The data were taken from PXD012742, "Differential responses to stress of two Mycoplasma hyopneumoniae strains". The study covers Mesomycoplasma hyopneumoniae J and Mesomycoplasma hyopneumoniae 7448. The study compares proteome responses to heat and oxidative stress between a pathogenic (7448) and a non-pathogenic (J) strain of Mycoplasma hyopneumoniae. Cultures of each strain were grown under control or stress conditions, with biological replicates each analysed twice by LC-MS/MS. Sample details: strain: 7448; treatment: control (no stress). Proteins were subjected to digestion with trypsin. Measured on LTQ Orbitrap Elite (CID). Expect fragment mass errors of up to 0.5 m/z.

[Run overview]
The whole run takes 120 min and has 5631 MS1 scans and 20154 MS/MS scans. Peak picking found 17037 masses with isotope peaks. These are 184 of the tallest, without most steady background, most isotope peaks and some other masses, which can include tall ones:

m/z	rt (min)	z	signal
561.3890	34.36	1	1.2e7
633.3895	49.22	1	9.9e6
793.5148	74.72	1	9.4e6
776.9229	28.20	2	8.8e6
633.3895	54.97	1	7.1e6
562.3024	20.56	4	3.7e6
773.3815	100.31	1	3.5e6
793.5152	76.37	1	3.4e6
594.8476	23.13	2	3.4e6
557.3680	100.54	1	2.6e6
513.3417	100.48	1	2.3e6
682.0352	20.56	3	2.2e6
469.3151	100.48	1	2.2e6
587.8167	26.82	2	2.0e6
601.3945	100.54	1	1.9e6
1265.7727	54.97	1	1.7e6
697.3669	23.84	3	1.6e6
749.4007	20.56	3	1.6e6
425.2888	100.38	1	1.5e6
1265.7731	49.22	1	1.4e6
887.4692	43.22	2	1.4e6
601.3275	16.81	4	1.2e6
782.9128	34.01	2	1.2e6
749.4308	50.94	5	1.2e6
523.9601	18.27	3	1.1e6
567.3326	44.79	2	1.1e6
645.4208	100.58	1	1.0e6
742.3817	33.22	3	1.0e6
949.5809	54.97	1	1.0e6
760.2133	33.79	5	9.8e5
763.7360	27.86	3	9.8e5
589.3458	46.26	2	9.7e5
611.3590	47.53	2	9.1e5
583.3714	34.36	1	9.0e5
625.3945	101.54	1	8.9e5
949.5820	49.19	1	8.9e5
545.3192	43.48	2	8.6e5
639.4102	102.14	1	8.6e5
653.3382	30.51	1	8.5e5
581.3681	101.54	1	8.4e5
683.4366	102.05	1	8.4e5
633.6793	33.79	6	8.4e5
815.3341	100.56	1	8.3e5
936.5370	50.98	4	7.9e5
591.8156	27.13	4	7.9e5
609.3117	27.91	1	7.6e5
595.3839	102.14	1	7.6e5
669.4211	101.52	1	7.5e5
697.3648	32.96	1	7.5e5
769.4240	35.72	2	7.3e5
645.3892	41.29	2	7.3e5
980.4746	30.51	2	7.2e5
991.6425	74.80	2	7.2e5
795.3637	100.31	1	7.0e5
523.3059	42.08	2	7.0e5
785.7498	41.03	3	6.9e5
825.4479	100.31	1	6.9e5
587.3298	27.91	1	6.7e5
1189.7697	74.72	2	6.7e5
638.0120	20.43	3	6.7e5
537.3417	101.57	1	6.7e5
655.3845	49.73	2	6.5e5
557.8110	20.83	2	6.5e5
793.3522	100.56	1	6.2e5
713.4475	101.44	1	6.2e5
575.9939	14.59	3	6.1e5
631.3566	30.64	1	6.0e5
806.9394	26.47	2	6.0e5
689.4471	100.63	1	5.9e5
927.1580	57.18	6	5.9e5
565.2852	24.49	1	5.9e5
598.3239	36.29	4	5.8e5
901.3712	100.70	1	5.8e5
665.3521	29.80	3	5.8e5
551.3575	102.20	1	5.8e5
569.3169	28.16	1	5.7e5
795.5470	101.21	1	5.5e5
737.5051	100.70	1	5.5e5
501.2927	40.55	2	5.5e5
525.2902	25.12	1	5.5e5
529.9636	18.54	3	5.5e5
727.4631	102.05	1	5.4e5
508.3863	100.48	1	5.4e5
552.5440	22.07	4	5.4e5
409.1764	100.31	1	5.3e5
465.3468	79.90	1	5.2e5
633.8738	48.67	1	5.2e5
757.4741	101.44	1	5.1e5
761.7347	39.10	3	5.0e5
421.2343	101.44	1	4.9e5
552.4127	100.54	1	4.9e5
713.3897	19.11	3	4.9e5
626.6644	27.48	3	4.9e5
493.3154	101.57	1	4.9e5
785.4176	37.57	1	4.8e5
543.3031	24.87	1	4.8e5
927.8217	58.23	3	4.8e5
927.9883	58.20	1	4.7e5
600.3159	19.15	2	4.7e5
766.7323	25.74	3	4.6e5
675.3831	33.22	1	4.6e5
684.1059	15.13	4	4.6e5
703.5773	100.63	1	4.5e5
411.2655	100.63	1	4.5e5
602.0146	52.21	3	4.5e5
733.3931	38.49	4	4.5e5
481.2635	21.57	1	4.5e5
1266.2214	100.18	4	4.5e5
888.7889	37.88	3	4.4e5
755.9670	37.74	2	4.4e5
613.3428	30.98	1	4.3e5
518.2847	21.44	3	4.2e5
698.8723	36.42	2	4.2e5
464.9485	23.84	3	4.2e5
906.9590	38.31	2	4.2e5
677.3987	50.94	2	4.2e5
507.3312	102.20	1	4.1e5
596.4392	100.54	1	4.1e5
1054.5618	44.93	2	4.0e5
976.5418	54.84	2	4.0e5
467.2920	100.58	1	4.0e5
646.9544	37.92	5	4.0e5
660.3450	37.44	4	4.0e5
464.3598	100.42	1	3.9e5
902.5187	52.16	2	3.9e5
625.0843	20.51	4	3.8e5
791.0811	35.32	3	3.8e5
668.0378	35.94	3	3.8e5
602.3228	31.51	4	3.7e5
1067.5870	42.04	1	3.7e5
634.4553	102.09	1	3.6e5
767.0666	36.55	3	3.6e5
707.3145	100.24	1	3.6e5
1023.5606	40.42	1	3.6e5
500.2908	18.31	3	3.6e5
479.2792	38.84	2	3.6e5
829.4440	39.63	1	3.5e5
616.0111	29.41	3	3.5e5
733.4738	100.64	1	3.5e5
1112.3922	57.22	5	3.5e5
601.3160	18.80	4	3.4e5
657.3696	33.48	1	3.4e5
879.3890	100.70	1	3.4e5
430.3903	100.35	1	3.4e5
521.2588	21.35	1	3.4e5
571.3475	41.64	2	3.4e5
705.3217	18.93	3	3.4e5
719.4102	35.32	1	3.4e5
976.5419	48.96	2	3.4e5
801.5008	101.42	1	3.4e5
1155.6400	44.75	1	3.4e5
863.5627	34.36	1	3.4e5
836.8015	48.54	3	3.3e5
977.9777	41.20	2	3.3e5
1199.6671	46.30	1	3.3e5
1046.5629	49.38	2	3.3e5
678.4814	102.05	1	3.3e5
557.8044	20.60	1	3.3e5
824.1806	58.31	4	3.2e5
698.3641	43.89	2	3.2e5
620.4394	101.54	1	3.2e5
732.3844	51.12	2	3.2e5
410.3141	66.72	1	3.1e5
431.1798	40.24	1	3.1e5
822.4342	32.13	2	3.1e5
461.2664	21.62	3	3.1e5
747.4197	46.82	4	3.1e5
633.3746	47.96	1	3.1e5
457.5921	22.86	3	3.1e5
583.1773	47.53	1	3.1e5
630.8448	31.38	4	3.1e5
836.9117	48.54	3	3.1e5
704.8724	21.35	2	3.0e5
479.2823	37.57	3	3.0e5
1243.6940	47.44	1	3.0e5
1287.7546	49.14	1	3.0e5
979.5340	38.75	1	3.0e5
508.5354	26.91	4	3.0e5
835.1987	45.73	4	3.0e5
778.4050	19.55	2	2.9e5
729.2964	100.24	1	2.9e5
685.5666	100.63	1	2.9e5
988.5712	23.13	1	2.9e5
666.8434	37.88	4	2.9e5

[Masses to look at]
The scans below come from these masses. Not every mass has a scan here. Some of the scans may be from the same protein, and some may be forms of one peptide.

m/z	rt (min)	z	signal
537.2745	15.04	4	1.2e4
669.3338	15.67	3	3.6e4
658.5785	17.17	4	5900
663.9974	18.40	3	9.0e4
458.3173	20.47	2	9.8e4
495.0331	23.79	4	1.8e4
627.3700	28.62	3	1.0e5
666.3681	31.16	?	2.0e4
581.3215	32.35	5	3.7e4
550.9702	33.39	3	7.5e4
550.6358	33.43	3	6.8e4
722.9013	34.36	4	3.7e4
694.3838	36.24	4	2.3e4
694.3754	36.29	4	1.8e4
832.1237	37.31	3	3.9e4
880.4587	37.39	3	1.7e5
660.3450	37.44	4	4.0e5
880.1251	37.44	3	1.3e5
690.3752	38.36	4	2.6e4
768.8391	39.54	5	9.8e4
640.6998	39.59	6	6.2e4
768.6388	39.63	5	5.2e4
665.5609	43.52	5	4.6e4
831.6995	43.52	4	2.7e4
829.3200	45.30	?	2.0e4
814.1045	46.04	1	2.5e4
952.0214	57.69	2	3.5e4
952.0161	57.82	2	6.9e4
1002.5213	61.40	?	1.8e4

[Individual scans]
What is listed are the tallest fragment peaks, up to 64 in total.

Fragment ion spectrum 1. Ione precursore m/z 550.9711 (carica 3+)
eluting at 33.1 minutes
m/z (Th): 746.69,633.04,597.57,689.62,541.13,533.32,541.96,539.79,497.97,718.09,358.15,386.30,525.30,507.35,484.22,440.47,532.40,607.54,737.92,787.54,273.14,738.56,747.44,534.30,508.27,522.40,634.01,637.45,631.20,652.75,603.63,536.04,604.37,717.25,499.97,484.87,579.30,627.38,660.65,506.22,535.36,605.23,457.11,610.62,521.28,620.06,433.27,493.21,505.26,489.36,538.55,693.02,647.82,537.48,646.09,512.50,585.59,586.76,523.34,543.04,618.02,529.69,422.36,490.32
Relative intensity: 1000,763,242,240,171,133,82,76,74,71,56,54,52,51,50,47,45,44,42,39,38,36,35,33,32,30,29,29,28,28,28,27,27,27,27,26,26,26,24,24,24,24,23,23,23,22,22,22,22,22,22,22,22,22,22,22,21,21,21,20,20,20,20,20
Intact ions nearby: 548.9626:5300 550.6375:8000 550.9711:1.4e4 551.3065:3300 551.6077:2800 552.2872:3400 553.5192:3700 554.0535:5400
Identified fragments: 489.36 y4+ | 604.37 y5+ +D | 541.13 y9++ | 597.57 y10++ +L | 633.04 y11++ +A | 689.62 y12++ +I | 746.69 y13++ +N | 273.14 b3+ +SAN
Potential peptides:
1) SANIALISYIDGEKR as its M+1 isotope, firm
From: Large ribosomal subunit protein uL2 (rplB, Q4A8H4)

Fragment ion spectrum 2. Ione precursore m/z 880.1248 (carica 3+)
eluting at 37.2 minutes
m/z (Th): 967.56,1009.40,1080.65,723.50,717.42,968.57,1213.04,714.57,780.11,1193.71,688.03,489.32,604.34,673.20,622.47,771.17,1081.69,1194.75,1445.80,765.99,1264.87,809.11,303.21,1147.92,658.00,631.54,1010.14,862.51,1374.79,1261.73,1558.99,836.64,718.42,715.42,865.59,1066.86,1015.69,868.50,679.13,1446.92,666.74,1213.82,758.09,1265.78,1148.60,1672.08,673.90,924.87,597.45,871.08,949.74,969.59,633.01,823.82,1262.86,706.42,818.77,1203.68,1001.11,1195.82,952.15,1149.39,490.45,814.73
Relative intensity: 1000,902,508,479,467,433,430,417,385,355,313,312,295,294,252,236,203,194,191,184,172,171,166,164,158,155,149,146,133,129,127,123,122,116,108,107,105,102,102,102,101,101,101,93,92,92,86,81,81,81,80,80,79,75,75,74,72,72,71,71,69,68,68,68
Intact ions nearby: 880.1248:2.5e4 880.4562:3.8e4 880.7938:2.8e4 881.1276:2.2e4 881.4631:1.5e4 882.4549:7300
Identified fragments: 303.21 y2+ +KR | 489.32 y4+ +GE | 604.34 y5+ +D | 717.42 y6+ +I | 967.56 y8+ +SY | 1080.65 y9+ +I | 1193.71 y10+ +L | 597.45 y10++ | 1264.87 y11+ +A | 633.01 y11++ | 1009.40 y18++ | 673.20 y18+++ | 765.99 y20+++ +YD | 1213.04 y21++ +E | 809.11 y21+++ | 1261.73 b11+ | 631.54 b11++ | 1374.79 b12+ +I | 688.03 b12++ | 1445.80 b13+ +A | 723.50 b13++ | 1558.99 b14+ +L | 780.11 b14++ | 1672.08 b15+ +I | 836.64 b15++ | 862.51 y7-H2O+ | 1203.68 y21-H2O++ | 679.13 b12-H2O++ | 714.57 b13-H2O++ | 771.17 b14-H2O++ | 871.08 b16-H2O++ | 622.47 b11-H2O++ or b5+ | 1066.86 y19++ or b19-H2O++ | 490.45 y4+ M+1 | 718.42 y6+ M+1 | 968.57 y8+ M+1 | 1081.69 y9+ M+1 | 1194.75 y10+ M+1 | 1262.86 b11+ M+1 | 1265.78 y11+ M+1 | 1446.92 b13+ M+1
Potential peptides:
1) TIEYDPNRSANIALISYIDGEKR, firm
From: Large ribosomal subunit protein uL2 (rplB, Q4A8H4)

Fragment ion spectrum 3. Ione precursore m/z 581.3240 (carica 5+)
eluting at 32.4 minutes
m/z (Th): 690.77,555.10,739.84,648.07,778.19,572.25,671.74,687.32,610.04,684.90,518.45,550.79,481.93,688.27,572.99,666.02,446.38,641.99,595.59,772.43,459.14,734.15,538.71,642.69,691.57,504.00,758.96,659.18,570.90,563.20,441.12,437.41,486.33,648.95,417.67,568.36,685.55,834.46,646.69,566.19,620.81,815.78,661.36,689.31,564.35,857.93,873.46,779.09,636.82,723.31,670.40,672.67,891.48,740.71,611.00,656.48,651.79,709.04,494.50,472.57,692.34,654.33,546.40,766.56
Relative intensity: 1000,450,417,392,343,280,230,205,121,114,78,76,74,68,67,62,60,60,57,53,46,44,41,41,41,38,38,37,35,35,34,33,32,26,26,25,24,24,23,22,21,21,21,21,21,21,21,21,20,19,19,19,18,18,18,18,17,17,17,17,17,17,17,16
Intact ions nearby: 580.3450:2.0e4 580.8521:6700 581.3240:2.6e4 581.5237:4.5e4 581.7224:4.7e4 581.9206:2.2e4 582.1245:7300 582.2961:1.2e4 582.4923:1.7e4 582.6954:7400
Identified fragments: 610.04 y16+++ | 648.07 y17+++ +N | 671.74 y18+++ +A | 690.77 y19+++ +G | 739.84 y20+++ +F | 778.19 y21+++ +D | 459.14 b4+ | 572.25 b5+ +L | 687.32 b6+ +D | 834.46 b7+ +F | 684.90 y19-NH3+++ or y19-H2O+++ | 688.27 b6+ M+1
Potential peptides:
1) HM[+15.9949]SSLDFGANLTTNKPEKSLLTILKK, good
From: Large ribosomal subunit protein uL2 (rplB, Q4A8H4)

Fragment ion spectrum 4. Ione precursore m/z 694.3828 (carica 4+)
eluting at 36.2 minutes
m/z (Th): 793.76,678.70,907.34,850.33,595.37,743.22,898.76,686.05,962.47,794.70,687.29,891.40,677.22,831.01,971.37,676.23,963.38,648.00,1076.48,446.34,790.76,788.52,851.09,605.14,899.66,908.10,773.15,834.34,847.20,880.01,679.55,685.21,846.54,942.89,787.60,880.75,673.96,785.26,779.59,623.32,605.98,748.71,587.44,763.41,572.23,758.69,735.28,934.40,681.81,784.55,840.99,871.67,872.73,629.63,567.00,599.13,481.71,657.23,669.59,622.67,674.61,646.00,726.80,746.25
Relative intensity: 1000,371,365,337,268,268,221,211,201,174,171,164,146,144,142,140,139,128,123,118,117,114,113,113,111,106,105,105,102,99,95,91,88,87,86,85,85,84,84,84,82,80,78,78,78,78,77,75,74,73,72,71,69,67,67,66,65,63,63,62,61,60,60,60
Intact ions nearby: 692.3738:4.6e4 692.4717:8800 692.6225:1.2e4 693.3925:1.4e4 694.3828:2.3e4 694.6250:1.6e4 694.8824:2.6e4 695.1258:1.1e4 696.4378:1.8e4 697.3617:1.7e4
Against scan 3, this peptide measures about 128.08 Da lighter. Shared peaks include that scan's b5+ and b7+. Moved by the same mass, divided by the ion's charge: scan 3's y19+++ to 648.00 (y18+++ here).
Identified fragments: 587.44 y5+ | 787.60 y7+ +SL | 743.22 y13++ | 793.76 y14++ +T | 850.33 y15++ +L | 907.34 y16++ +N | 942.89 y17++ +A | 971.37 y18++ +G | 648.00 y18+++ | 831.01 y23+++ | 880.01 y24+++ +M[+15.9949] | 572.23 b5+ | 834.34 b7+ +DF | 891.40 b8+ +G | 446.34 b8++ | 962.47 b9+ +A | 481.71 b9++ | 1076.48 b10+ +N | 595.37 b11++ +L | 646.00 b12++ +T | 963.38 b9+ M+1
Potential peptides:
1) HM[+15.9949]SSLDFGANLTTNKPEKSLLTILK, firm
From: Large ribosomal subunit protein uL2 (rplB, Q4A8H4)

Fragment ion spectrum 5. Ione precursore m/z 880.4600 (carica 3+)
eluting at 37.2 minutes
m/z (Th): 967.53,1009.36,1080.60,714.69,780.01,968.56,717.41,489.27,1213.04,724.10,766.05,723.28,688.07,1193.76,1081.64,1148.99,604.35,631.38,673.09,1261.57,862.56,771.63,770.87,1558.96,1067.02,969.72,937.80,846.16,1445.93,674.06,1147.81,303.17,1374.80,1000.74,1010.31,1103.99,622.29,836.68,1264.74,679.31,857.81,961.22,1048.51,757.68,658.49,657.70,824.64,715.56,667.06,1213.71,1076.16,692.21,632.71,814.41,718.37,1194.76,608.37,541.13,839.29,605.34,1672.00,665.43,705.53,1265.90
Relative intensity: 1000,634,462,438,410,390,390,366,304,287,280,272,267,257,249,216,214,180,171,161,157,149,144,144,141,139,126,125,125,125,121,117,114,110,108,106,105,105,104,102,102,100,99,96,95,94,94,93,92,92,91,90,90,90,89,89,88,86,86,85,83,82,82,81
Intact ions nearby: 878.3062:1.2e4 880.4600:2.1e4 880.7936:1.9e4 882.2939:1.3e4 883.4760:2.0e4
Identified fragments: 303.17 y2+ +KR | 489.27 y4+ +GE | 604.35 y5+ +D | 717.41 y6+ +I | 967.53 y8+ +SY | 1080.60 y9+ +I | 1193.76 y10+ +L | 1264.74 y11+ +A | 1009.36 y18++ | 673.09 y18+++ | 766.05 y20+++ +YD | 1213.04 y21++ +E | 622.29 b5+ | 1261.57 b11+ | 631.38 b11++ | 1374.80 b12+ +I | 688.07 b12++ | 723.28 b13++ +A | 1558.96 b14+ +L | 780.01 b14++ | 1672.00 b15+ +I | 836.68 b15++ | 1103.99 b20++ | 862.56 y7-H2O+ | 1048.51 a9+ | 605.34 y5+ M+1 | 718.37 y6+ M+1 | 968.56 y8+ M+1 | 1081.64 y9+ M+1 | 1194.76 y10+ M+1 | 1265.90 y11+ M+1
Potential peptides:
1) TIEYDPNRSANIALISYIDGEKR as its M+1 isotope, firm
From: Large ribosomal subunit protein uL2 (rplB, Q4A8H4)

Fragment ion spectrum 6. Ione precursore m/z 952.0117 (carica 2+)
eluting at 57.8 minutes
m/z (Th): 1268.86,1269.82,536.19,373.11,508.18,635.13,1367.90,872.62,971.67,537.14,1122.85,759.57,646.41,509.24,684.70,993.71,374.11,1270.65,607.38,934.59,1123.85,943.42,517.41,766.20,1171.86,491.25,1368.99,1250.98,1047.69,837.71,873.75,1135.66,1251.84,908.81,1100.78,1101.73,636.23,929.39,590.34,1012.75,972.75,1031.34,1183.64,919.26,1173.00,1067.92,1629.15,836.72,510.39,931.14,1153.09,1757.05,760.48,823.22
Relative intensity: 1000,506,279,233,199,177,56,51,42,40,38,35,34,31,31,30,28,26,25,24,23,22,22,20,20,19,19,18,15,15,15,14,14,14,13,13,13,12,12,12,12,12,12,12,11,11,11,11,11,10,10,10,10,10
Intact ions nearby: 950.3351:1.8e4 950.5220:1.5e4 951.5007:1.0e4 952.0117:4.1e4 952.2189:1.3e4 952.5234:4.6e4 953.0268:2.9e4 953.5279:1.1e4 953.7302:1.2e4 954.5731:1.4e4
Identified fragments: 517.41 y4+ | 646.41 y5+ +E | 759.57 y6+ +I | 872.62 y7+ +L | 971.67 y8+ +V | 1268.86 y11+ +PAE | 635.13 y11++ | 1367.90 y12+ +V | 684.70 y12++ | 373.11 b3+ +[-17.0265]-QFN | 536.19 b4+ +Y | 508.18 a4+ | 607.38 a5+ | 374.11 b3+ M+1 | 537.14 b4+ M+1 | 760.48 y6+ M+1 | 873.75 y7+ M+1 | 972.75 y8+ M+1 | 1269.82 y11+ M+1 | 1368.99 y12+ M+1
Potential peptides:
1) [-17.0265]-QFNYVPAEVLIEKIEK, firm
From: Thioredoxin domain-containing protein (MHP7448_0009, Q4A903)

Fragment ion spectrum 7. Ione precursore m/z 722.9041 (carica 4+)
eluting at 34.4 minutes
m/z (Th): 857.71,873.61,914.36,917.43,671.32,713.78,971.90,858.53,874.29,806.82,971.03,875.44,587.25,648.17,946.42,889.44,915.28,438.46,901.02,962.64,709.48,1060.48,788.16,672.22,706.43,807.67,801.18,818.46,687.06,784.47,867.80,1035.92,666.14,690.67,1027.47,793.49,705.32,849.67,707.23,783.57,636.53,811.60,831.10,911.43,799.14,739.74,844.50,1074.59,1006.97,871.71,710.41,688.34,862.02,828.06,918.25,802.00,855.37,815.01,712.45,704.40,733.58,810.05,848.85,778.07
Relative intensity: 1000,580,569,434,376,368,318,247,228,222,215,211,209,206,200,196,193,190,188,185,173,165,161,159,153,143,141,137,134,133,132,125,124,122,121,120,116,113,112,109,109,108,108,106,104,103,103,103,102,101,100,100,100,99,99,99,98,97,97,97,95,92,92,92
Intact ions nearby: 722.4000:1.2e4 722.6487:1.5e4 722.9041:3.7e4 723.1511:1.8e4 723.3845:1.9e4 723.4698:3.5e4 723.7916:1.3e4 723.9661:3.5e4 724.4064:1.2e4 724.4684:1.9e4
Identified fragments: 857.71 y15++ | 971.03 y17++ +NL | 873.61 y24+++ | 917.43 y25+++ +M | 671.32 b6+ | 818.46 b7+ +F | 946.42 b9+ +GA | 1060.48 b10+ +N | 688.34 b13++ +LTT | 811.60 y7-NH3+ | 587.25 b11++ or y10++ | 914.36 y16++ or b25+++ | 672.22 b6+ M+1
Potential peptides:
1) HMSSLDFGANLTTNKPEKSLLTILKK as its M+2 isotope, tentative
2) HMSSLDFGANLTTN[+0.9840]KPEKSLLTILKK as its M+1 isotope, speculative
From: Large ribosomal subunit protein uL2 (rplB, Q4A8H4)

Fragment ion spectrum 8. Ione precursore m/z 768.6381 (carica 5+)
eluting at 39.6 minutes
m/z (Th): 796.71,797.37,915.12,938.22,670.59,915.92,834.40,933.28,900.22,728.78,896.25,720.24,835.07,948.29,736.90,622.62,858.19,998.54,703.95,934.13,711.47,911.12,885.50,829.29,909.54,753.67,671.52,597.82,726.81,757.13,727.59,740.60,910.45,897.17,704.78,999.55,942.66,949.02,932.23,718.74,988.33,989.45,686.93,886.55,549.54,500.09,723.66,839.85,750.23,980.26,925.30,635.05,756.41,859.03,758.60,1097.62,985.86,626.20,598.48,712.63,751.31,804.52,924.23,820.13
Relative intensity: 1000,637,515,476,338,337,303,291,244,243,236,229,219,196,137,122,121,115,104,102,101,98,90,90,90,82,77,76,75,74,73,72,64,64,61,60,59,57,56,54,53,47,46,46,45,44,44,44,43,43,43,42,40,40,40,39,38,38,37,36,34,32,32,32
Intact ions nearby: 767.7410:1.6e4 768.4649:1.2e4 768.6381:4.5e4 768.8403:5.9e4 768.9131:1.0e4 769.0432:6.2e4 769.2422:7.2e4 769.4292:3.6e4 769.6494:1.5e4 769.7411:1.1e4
Identified fragments: 933.28 y18++ | 796.71 y23+++ | 834.40 y24+++ +L | 858.19 y25+++ +A | 885.50 b9+ | 998.54 b10+ +L | 670.59 b14++ | 753.67 b23+++ | 915.12 y27+++ or b27+++ | 886.55 b9+ M+1 | 999.55 b10+ M+1
Potential peptides:
1) ISSGPKSDILVGNALPLAKIPEGTFVHNIELKPGAGAK, good
From: Large ribosomal subunit protein uL2 (rplB, Q4A8H4)

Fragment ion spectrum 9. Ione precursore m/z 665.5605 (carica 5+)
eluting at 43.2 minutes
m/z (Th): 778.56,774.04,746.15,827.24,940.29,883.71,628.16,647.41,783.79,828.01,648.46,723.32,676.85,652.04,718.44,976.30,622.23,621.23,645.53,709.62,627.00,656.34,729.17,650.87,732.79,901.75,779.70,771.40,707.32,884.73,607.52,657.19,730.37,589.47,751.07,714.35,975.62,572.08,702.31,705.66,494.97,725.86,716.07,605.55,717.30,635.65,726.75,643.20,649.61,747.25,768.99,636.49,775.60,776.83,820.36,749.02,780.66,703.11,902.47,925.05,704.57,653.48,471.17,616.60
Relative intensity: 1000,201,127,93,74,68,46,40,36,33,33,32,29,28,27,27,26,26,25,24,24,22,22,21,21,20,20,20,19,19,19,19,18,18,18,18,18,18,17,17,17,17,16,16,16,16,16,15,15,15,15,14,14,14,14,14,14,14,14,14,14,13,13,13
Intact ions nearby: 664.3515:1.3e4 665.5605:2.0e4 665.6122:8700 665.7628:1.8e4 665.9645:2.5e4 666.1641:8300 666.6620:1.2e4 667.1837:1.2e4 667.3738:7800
Identified fragments: 827.24 y14++ | 883.71 y15++ +I | 622.23 b5+
Potential peptides:
1) TIEYDPNRSANIALISYIDGEKRYILAPK, good
From: Large ribosomal subunit protein uL2 (rplB, Q4A8H4)

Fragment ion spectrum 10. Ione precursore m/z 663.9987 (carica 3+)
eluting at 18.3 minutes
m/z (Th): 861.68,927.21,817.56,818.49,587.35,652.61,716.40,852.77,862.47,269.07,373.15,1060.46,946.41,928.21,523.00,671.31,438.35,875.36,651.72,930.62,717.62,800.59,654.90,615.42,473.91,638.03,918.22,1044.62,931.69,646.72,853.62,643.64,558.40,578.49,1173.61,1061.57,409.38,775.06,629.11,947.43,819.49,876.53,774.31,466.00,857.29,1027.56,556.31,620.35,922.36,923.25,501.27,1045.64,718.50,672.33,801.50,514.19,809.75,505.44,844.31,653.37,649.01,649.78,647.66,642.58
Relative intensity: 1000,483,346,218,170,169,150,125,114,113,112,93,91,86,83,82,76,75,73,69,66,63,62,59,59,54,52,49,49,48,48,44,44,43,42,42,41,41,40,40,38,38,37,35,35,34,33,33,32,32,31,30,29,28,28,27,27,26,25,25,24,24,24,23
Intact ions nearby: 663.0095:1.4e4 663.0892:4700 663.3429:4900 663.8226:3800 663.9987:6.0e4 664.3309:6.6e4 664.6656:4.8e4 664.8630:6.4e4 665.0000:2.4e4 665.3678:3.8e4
Identified fragments: 373.15 y3+ +PEK | 501.27 y4+ +K | 615.42 y5+ +N | 716.40 y6+ +T | 817.56 y7+ +T | 930.62 y8+ +L | 1044.62 y9+ +N | 523.00 y9++ | 558.40 y10++ +A | 861.68 y16++ | 927.21 y17++ +M | 269.07 b2+ +HM | 556.31 b5+ +SSL | 671.31 b6+ +D | 875.36 b8+ +FG | 946.41 b9+ +A | 473.91 b9++ | 1060.46 b10+ +N | 1173.61 b11+ +L | 1027.56 y9-NH3+ | 852.77 y16-H2O++ or y16-NH3++ | 672.33 b6+ M+1 | 818.49 y7+ M+1 | 876.53 b8+ M+1 | 931.69 y8+ M+1 | 947.43 b9+ M+1 | 1045.64 y9+ M+1 | 1061.57 b10+ M+1
Potential peptides:
1) HMSSLDFGANLTTNKPEK, firm
From: Large ribosomal subunit protein uL2 (rplB, Q4A8H4)

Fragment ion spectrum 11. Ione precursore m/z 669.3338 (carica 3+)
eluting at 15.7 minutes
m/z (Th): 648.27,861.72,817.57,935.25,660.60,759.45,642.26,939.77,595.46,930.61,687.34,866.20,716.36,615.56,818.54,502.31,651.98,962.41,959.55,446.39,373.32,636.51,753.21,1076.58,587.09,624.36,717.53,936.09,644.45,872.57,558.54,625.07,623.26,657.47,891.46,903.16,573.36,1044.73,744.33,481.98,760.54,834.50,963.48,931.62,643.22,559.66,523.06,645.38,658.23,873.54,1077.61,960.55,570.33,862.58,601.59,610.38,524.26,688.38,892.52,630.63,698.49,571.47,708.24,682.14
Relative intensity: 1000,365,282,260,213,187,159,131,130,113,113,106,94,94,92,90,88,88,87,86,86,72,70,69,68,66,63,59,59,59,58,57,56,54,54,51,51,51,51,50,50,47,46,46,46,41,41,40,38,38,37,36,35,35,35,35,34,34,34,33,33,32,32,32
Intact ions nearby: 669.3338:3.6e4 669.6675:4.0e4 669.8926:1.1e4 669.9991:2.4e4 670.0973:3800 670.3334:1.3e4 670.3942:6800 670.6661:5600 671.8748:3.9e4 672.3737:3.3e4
Relative to scan 10, this peptide measures about 16.01 Da heavier. The peaks in common include that scan's y5+, y6+, y7+, y8+, y9+, y9++, y10++ and y16++. Moved by the same mass, divided by the ion's charge: that scan's b6+ to 687.34, b8+ to 891.46, b9+ to 962.41, b9++ to 481.98, b10+ to 1076.58.
Identified fragments: 373.32 y3+ +PEK | 615.56 y5+ +NK | 716.36 y6+ +T | 817.57 y7+ +T | 930.61 y8+ +L | 1044.73 y9+ +N | 523.06 y9++ | 558.54 y10++ +A | 660.60 y12++ +FG | 861.72 y16++ | 935.25 y17++ +M[+15.9949] | 687.34 b6+ | 834.50 b7+ +F | 891.46 b8+ +G | 446.39 b8++ | 962.41 b9+ +A | 481.98 b9++ | 1076.58 b10+ +N | 595.46 b11++ +L | 866.20 b16++ | 698.49 y6-H2O+ | 688.38 b6+ M+1 | 818.54 y7+ M+1 | 892.52 b8+ M+1 | 931.62 y8+ M+1 | 963.48 b9+ M+1 | 1077.61 b10+ M+1
Potential peptides:
1) HM[+15.9949]SSLDFGANLTTNKPEK, firm
From: Large ribosomal subunit protein uL2 (rplB, Q4A8H4)

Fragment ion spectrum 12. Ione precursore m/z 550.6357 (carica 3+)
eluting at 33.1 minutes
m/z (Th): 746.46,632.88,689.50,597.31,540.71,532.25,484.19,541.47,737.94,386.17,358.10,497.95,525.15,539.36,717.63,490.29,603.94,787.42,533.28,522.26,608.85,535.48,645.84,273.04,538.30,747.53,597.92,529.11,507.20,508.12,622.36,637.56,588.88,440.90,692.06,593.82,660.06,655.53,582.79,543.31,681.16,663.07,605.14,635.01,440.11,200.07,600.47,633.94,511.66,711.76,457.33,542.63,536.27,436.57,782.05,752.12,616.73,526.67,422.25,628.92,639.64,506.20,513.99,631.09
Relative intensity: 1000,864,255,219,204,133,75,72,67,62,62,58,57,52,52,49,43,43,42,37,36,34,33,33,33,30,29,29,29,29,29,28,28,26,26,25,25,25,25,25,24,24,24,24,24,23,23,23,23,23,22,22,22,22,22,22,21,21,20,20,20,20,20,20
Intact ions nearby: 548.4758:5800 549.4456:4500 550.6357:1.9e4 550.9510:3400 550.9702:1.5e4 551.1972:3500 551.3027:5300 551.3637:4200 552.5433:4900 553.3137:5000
Relative to scan 2, this peptide measures about 988.47 Da lighter. The peaks in common include scan 2's y10++ and y11++. Shifted by that mass: scan 2's b11+ to 273.04 (b3+ here), b12+ to 386.17 (b4+ here), b13+ to 457.33 (b5+ here).
Identified fragments: 540.71 y9++ | 597.31 y10++ +L | 632.88 y11++ +A | 689.50 y12++ +I | 746.46 y13++ +N | 273.04 b3+ +SAN | 386.17 b4+ +I | 457.33 b5+ +A | 532.25 y9-NH3++ or y9-H2O++
Potential peptides:
1) SANIALISYIDGEKR, firm
From: Large ribosomal subunit protein uL2 (rplB, Q4A8H4)

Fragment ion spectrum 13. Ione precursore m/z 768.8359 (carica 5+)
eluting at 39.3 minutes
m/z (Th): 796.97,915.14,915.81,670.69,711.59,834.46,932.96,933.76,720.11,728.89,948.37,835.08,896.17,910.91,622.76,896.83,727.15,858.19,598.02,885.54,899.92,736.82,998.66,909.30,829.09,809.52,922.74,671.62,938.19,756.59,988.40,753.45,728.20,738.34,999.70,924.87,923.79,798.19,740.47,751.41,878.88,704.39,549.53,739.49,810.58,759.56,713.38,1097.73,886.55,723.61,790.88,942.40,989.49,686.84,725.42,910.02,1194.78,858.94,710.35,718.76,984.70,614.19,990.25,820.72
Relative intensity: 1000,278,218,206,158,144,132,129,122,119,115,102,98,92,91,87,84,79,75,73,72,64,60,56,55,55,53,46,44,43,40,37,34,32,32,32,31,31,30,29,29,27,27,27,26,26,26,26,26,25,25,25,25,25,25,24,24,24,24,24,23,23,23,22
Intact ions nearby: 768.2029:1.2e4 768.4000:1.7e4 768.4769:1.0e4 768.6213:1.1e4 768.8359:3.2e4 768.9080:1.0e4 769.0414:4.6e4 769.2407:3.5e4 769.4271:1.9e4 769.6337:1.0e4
Identified fragments: 932.96 y18++ | 834.46 y24+++ | 896.17 y26+++ +NA | 885.54 b9+ | 998.66 b10+ +L | 670.69 b14++ | 727.15 b15++ +L | 915.14 y27+++ or b27+++ | 886.55 b9+ M+1 | 999.70 b10+ M+1
Potential peptides:
1) ISSGPKSDILVGNALPLAKIPEGTFVHNIELKPGAGAK as its M+1 isotope, speculative
2) ISSGPKSDILVGN[+0.9840]ALPLAKIPEGTFVHNIELKPGAGAK, speculative
3) ISSGPKSDILVGNALPLAKIPEGTFVHN[+0.9840]IELKPGAGAK, speculative
From: Large ribosomal subunit protein uL2 (rplB, Q4A8H4), if the peptide is right

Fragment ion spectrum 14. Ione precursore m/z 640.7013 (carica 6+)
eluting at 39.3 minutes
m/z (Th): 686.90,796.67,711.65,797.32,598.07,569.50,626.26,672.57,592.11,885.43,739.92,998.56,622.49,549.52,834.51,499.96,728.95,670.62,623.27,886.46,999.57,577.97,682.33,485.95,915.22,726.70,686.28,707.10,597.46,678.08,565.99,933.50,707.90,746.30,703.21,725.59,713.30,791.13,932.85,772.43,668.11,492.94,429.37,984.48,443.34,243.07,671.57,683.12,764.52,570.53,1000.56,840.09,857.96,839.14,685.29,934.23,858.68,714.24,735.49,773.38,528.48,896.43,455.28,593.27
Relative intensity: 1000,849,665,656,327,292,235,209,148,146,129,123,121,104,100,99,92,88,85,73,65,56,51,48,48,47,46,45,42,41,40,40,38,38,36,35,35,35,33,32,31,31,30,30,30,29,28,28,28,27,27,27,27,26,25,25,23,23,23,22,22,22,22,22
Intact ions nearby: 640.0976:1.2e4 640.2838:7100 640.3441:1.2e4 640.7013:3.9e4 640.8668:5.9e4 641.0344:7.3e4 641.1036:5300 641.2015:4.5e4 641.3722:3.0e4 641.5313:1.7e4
The same neutral mass as scan 8, in a different charge state and at about the same time. Shared peaks include that scan's b9+, b10+, b14++, y23+++ and y24+++.
Identified fragments: 796.67 y23+++ | 834.51 y24+++ +L | 772.43 b8+ | 885.43 b9+ +I | 998.56 b10+ +L | 499.96 b10++ | 670.62 b14++ | 549.52 b11++ or y11++ | 886.46 b9+ M+1 | 999.57 b10+ M+1
Potential peptides:
1) ISSGPKSDILVGNALPLAKIPEGTFVHNIELKPGAGAK, good
From: Large ribosomal subunit protein uL2 (rplB, Q4A8H4)

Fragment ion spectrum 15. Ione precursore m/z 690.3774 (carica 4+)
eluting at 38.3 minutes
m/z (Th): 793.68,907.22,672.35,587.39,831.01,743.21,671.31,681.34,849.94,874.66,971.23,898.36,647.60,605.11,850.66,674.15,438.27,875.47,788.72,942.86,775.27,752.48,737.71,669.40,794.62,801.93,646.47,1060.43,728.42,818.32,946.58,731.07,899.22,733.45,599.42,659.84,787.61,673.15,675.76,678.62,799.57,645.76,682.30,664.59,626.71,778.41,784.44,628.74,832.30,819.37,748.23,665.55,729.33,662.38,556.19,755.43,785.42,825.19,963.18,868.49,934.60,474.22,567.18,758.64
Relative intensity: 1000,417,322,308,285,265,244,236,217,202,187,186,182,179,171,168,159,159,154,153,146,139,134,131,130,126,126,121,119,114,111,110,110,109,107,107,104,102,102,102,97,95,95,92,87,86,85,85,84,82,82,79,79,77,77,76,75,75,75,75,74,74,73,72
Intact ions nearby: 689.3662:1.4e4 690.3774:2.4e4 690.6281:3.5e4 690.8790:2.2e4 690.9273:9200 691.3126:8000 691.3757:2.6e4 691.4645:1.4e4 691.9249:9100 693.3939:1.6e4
Compared with scan 4, the neutral mass is about 16.02 Da lighter. The peaks in common include scan 4's y5+, y7+, y13++, y14++, y16++, y17++ and y18++. Shifted by that mass, divided by the ion's charge: that scan's b5+ to 556.19, b7+ to 818.32, b8++ to 438.27, b9+ to 946.58, b10+ to 1060.43.
Identified fragments: 587.39 y5+ | 787.61 y7+ +SL | 743.21 y13++ | 793.68 y14++ +T | 567.18 y15+++ +L | 907.22 y16++ +N | 942.86 y17++ +A | 971.23 y18++ +G | 556.19 b5+ | 671.31 b6+ +D | 818.32 b7+ +F | 438.27 b8++ +G | 946.58 b9+ +A | 1060.43 b10+ +N
Potential peptides:
1) HMSSLDFGANLTTNKPEKSLLTILK, firm
From: Large ribosomal subunit protein uL2 (rplB, Q4A8H4)

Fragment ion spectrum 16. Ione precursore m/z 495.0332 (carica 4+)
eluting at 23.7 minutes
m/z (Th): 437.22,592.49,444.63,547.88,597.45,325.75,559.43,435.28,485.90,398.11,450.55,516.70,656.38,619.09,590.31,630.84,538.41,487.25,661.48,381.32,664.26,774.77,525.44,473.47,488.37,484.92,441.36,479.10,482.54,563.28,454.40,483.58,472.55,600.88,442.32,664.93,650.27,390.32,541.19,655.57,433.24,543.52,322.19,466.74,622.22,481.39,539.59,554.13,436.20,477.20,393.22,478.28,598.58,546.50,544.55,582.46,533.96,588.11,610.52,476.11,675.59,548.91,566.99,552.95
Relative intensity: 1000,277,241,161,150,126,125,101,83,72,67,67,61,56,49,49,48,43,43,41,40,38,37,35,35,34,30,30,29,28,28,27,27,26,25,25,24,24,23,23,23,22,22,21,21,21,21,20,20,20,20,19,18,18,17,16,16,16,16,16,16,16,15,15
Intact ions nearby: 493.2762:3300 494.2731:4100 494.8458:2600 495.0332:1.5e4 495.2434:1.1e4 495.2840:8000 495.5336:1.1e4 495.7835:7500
Identified fragments: 322.19 y2+ +FR | 435.28 y3+ +L | 563.28 y4+ +K | 325.75 y5++ +S | 547.88 y9++ | 597.45 y10++ +V | 559.43 y14+++ | 592.49 y15+++ +V | 656.38 b6+ | 436.20 y3+ M+1
Potential peptides:
1) SDVKLIKVDAEESKLFR, firm
From: Thioredoxin domain-containing protein (MHP7448_0009, Q4A903)

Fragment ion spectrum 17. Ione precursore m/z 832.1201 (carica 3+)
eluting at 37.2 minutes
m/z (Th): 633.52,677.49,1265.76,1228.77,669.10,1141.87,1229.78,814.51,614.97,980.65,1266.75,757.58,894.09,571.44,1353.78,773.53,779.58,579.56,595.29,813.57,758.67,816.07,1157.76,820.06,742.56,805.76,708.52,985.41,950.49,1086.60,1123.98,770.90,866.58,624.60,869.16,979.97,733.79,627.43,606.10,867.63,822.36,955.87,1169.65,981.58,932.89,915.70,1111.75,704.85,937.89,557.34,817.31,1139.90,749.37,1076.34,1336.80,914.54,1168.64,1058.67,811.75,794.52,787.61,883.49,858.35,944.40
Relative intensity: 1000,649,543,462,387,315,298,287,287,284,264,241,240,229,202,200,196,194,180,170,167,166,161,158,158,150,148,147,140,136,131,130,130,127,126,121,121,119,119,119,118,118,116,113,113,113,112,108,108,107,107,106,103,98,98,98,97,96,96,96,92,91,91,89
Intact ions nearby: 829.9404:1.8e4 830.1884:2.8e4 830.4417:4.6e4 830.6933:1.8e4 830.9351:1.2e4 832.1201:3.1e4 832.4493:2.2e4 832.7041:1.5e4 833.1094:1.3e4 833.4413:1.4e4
Identified fragments: no ion series assigned
Potential peptides: no reliable match

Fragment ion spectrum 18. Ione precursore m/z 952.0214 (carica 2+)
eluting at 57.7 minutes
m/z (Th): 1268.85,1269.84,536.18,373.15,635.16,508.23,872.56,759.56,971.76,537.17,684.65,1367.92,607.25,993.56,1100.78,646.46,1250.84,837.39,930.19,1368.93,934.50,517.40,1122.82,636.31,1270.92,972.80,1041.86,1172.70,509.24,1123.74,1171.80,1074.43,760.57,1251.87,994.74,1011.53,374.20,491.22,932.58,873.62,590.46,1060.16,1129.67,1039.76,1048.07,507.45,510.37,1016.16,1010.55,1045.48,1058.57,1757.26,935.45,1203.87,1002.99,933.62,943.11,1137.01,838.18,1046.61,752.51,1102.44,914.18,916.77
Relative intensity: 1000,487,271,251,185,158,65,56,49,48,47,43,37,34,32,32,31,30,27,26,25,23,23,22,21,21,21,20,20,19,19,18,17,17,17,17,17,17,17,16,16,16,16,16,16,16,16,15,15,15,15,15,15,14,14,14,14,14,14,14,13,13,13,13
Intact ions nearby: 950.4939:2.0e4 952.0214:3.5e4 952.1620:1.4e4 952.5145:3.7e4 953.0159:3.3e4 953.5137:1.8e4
Same precursor as scan 6 and at about the same time. The peaks in common include scan 6's y4+, y5+, y6+, y7+, y8+, y11+, y12+ and y12++.
Identified fragments: 517.40 y4+ | 646.46 y5+ +E | 759.56 y6+ +I | 872.56 y7+ +L | 971.76 y8+ +V | 1100.78 y9+ +E | 1268.85 y11+ +PA | 1367.92 y12+ +V | 684.65 y12++ | 373.15 b3+ +[-17.0265]-QFN | 536.18 b4+ +Y | 1250.84 y11-H2O+ | 508.23 a4+ | 607.25 a5+ | 635.16 y11++ or b5+ | 374.20 b3+ M+1 | 537.17 b4+ M+1 | 760.57 y6+ M+1 | 873.62 y7+ M+1 | 972.80 y8+ M+1 | 1269.84 y11+ M+1 | 1368.93 y12+ M+1
Potential peptides:
1) [-17.0265]-QFNYVPAEVLIEKIEK, firm
From: Thioredoxin domain-containing protein (MHP7448_0009, Q4A903)

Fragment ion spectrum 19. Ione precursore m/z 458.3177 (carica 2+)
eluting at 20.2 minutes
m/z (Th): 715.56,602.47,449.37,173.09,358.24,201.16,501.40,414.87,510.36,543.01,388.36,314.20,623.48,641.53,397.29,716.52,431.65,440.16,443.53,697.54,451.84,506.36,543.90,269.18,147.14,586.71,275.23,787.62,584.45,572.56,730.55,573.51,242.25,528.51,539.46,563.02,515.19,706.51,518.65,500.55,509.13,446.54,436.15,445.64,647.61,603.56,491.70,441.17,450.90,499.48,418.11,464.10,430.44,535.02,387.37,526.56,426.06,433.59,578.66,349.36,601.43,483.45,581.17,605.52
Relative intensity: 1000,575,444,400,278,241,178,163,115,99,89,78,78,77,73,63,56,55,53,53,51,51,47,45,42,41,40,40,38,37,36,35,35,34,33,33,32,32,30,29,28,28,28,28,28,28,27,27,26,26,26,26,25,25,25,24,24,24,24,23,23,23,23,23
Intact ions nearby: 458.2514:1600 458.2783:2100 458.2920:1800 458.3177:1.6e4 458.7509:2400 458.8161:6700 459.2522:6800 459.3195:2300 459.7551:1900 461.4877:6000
Identified fragments: 147.14 y1+ +K | 275.23 y2+ +K | 388.36 y3+ +L | 501.40 y4+ +I | 602.47 y5+ +T | 715.56 y6+ +L | 358.24 y6++ | 414.87 y7++ +L | 201.16 b2+ +SL | 314.20 b3+ +L | 641.53 b6+ +TIL | 584.45 y5-H2O+ | 697.54 y6-H2O+ | 397.29 b4-H2O+ | 510.36 b5-H2O+ | 623.48 b6-H2O+ | 173.09 a2+ | 449.37 parent-H2O++ | 603.56 y5+ M+1 | 716.52 y6+ M+1
Potential peptides:
1) SLLTILKK, firm
From: Large ribosomal subunit protein uL2 (rplB, Q4A8H4)

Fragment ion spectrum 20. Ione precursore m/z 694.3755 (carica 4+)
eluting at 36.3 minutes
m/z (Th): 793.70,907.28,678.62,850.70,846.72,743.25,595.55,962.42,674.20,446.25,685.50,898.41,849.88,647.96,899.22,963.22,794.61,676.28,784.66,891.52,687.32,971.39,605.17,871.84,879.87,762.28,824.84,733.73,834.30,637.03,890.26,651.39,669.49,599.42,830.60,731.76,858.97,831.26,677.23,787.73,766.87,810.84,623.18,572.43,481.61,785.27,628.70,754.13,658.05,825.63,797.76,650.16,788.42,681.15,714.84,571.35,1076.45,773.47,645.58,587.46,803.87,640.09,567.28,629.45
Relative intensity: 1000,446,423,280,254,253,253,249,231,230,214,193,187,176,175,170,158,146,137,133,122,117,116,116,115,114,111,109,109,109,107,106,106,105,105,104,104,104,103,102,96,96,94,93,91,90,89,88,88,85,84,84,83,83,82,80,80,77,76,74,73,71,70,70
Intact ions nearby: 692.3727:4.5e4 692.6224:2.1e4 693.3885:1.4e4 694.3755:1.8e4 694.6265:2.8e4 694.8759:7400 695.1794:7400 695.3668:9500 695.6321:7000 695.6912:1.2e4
Same precursor as scan 4 and at about the same time. Shared peaks include scan 4's b10+, b11++, y5+, y7+, y13++, y14++, y16++ and y18++.
Identified fragments: 587.46 y5+ | 787.73 y7+ +SL | 571.35 y10++ +PEK | 743.25 y13++ +TNK | 793.70 y14++ +T | 567.28 y15+++ +L | 907.28 y16++ +N | 971.39 y18++ +GA | 572.43 b5+ | 687.32 b6+ +D | 834.30 b7+ +F | 891.52 b8+ +G | 446.25 b8++ | 962.42 b9+ +A | 1076.45 b10+ +N | 595.55 b11++ +L
Potential peptides:
1) HM[+15.9949]SSLDFGANLTTNKPEKSLLTILK, firm
From: Large ribosomal subunit protein uL2 (rplB, Q4A8H4)

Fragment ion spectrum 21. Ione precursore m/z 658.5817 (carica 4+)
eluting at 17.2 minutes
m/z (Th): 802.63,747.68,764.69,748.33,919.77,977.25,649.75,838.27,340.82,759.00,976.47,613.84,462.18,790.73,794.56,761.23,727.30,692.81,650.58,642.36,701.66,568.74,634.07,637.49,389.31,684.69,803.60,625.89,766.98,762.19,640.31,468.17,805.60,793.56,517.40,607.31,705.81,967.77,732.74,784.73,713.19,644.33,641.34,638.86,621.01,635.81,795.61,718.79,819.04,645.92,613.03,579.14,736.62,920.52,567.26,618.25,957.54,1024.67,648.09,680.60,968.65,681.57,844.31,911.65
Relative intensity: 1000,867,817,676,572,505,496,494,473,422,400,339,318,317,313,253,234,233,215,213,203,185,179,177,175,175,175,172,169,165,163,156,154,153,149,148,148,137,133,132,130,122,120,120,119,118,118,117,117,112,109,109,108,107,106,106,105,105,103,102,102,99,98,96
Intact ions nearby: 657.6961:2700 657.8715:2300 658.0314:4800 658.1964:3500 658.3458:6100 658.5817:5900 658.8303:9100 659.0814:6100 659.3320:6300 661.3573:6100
Identified fragments: 389.31 y3+ +TIR | 517.40 y4+ +K | 340.82 y5++ +Y | 637.49 y10++ | 701.66 y11++ +Q | 759.00 y12++ +D | 802.63 y13++ +S | 838.27 y14++ +A | 919.77 y15++ +Y | 764.69 y19+++ | 567.26 b5+ | 794.56 b7+ +VQ | 957.54 b8+ +Y | 748.33 b13++ | 976.47 b17++
Potential peptides:
1) [-17.0265]-QTKPEVQYASDQHINNDYKTIR, firm
From: Uncharacterized protein (MHP7448_0289, Q4A876)

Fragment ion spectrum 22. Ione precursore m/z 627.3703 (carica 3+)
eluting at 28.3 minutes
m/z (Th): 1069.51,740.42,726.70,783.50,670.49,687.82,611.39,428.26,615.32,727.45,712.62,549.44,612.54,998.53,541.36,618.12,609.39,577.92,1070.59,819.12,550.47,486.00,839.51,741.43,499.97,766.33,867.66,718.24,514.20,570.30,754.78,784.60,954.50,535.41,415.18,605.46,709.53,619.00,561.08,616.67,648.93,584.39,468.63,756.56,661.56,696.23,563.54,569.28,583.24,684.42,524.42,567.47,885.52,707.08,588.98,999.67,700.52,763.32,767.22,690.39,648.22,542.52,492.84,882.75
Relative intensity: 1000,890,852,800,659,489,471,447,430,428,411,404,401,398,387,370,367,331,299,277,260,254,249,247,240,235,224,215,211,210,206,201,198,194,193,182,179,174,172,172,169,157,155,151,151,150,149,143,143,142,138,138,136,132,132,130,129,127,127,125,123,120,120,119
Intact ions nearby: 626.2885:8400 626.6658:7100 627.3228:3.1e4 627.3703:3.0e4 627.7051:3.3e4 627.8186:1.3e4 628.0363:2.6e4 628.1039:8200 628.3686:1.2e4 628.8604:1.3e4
Against scan 8, the neutral mass is about 1959.07 Da lighter. Recurring here: scan 8's b9+, b10+ and b14++.
Identified fragments: 428.26 y4+ | 541.36 y5+ +L | 783.50 y8+ +GNA | 570.30 b6+ | 885.52 b9+ +SDI | 998.53 b10+ +L | 499.97 b10++ | 549.44 b11++ +V | 577.92 b12++ +G | 670.49 b14++ +NA | 867.66 b18++ | 661.56 b14-H2O++ | 542.52 y5+ M+1 | 784.60 y8+ M+1 | 999.67 b10+ M+1
Potential peptides:
1) ISSGPKSDILVGNALPLAK, firm
From: Large ribosomal subunit protein uL2 (rplB, Q4A8H4)

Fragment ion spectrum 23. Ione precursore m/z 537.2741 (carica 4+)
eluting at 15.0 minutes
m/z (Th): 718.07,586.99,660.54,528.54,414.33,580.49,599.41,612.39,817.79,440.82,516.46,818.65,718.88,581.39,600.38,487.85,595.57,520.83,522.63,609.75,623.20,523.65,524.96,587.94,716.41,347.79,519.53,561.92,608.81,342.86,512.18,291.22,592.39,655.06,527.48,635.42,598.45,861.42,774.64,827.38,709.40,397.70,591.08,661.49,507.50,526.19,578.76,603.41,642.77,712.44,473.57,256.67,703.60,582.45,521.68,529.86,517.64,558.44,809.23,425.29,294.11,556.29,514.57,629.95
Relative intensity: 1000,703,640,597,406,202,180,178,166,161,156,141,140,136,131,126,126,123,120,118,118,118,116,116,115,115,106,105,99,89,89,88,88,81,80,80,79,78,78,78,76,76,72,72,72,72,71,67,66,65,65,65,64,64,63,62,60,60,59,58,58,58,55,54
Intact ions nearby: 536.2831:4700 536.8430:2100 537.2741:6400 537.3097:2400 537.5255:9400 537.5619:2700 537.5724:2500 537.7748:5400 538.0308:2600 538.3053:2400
Relative to scan 10, the neutral mass is about 156.09 Da heavier. Shared peaks include that scan's y6+ and y10++. Moved by the same mass: scan 10's b2+ to 425.29 (b3+ here), b5+ to 712.44 (b6+ here), b6+ to 827.38 (b7+ here).
Identified fragments: 716.41 y6+ | 558.44 y10++ | 586.99 y11++ +G | 660.54 y12++ +F | 440.82 y12+++ | 718.07 y13++ +D | 774.64 y14++ +L | 425.29 b3+ +RHM | 512.18 b4+ +S | 599.41 b5+ +S | 712.44 b6+ +L | 827.38 b7+ +D | 414.33 b7++ | 487.85 b8++ +F | 516.46 b9++ +G | 608.81 b11++ +AN | 592.39 b16+++ | 598.45 y5-NH3+ | 817.79 y7+ or y15++
Potential peptides:
1) RHMSSLDFGANLTTNKPEK, firm
From: Large ribosomal subunit protein uL2 (rplB, Q4A8H4)

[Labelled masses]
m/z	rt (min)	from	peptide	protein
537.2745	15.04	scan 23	RHMSSLDFGANLTTNKPEK	rplB
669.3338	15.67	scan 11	HM[+15.9949]SSLDFGANLTTNKPEK	rplB
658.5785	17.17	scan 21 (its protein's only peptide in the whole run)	[-17.0265]-QTKPEVQYASDQHINNDYKTIR	Uncharacterized protein (Q4A876) (rests on one peptide)
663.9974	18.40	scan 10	HMSSLDFGANLTTNKPEK	rplB
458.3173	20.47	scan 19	SLLTILKK	rplB
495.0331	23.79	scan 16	SDVKLIKVDAEESKLFR	Thioredoxin domain-containing protein (Q4A903)
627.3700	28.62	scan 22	ISSGPKSDILVGNALPLAK	rplB
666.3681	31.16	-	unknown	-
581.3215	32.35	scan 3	HM[+15.9949]SSLDFGANLTTNKPEKSLLTILKK	rplB
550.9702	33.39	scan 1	SANIALISYIDGEKR as its M+1 isotope	rplB
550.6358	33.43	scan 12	SANIALISYIDGEKR	rplB
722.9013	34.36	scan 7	HMSSLDFGANLTTNKPEKSLLTILKK as its M+2 isotope (uncertain)	rplB
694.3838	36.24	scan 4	HM[+15.9949]SSLDFGANLTTNKPEKSLLTILK	rplB
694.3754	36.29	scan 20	HM[+15.9949]SSLDFGANLTTNKPEKSLLTILK	rplB
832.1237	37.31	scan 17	unknown	-
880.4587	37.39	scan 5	TIEYDPNRSANIALISYIDGEKR as its M+1 isotope	rplB
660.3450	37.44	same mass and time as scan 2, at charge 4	TIEYDPNRSANIALISYIDGEKR	rplB
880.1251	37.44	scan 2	TIEYDPNRSANIALISYIDGEKR	rplB
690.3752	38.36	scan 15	HMSSLDFGANLTTNKPEKSLLTILK	rplB
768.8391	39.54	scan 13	ISSGPKSDILVGNALPLAKIPEGTFVHNIELKPGAGAK as its M+1 isotope (only a guess)	rplB, if the peptide is right
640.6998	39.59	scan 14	ISSGPKSDILVGNALPLAKIPEGTFVHNIELKPGAGAK	rplB
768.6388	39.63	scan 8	ISSGPKSDILVGNALPLAKIPEGTFVHNIELKPGAGAK	rplB
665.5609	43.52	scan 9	TIEYDPNRSANIALISYIDGEKRYILAPK	rplB
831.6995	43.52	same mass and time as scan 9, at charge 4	TIEYDPNRSANIALISYIDGEKRYILAPK	rplB
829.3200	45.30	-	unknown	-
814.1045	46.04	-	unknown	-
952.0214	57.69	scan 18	[-17.0265]-QFNYVPAEVLIEKIEK	Thioredoxin domain-containing protein (Q4A903)
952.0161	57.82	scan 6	[-17.0265]-QFNYVPAEVLIEKIEK	Thioredoxin domain-containing protein (Q4A903)
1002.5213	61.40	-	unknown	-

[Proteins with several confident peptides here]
- Scans 1, 2, 3, 4, 5, 7, 8, 9, 10, 11, 12, 14, 15, 19, 20, 22 and 23: 10 peptides of Large ribosomal subunit protein uL2 (rplB, Q4A8H4). These scans cover residues 14-40, 81-109 and 117-154 of its 282 residues. Scan 13 may belong here too.
- Scans 6, 16 and 18: 2 peptides of Thioredoxin domain-containing protein (MHP7448_0009, Q4A903). These scans cover residues 612-628 and 654-669 of its 673 residues.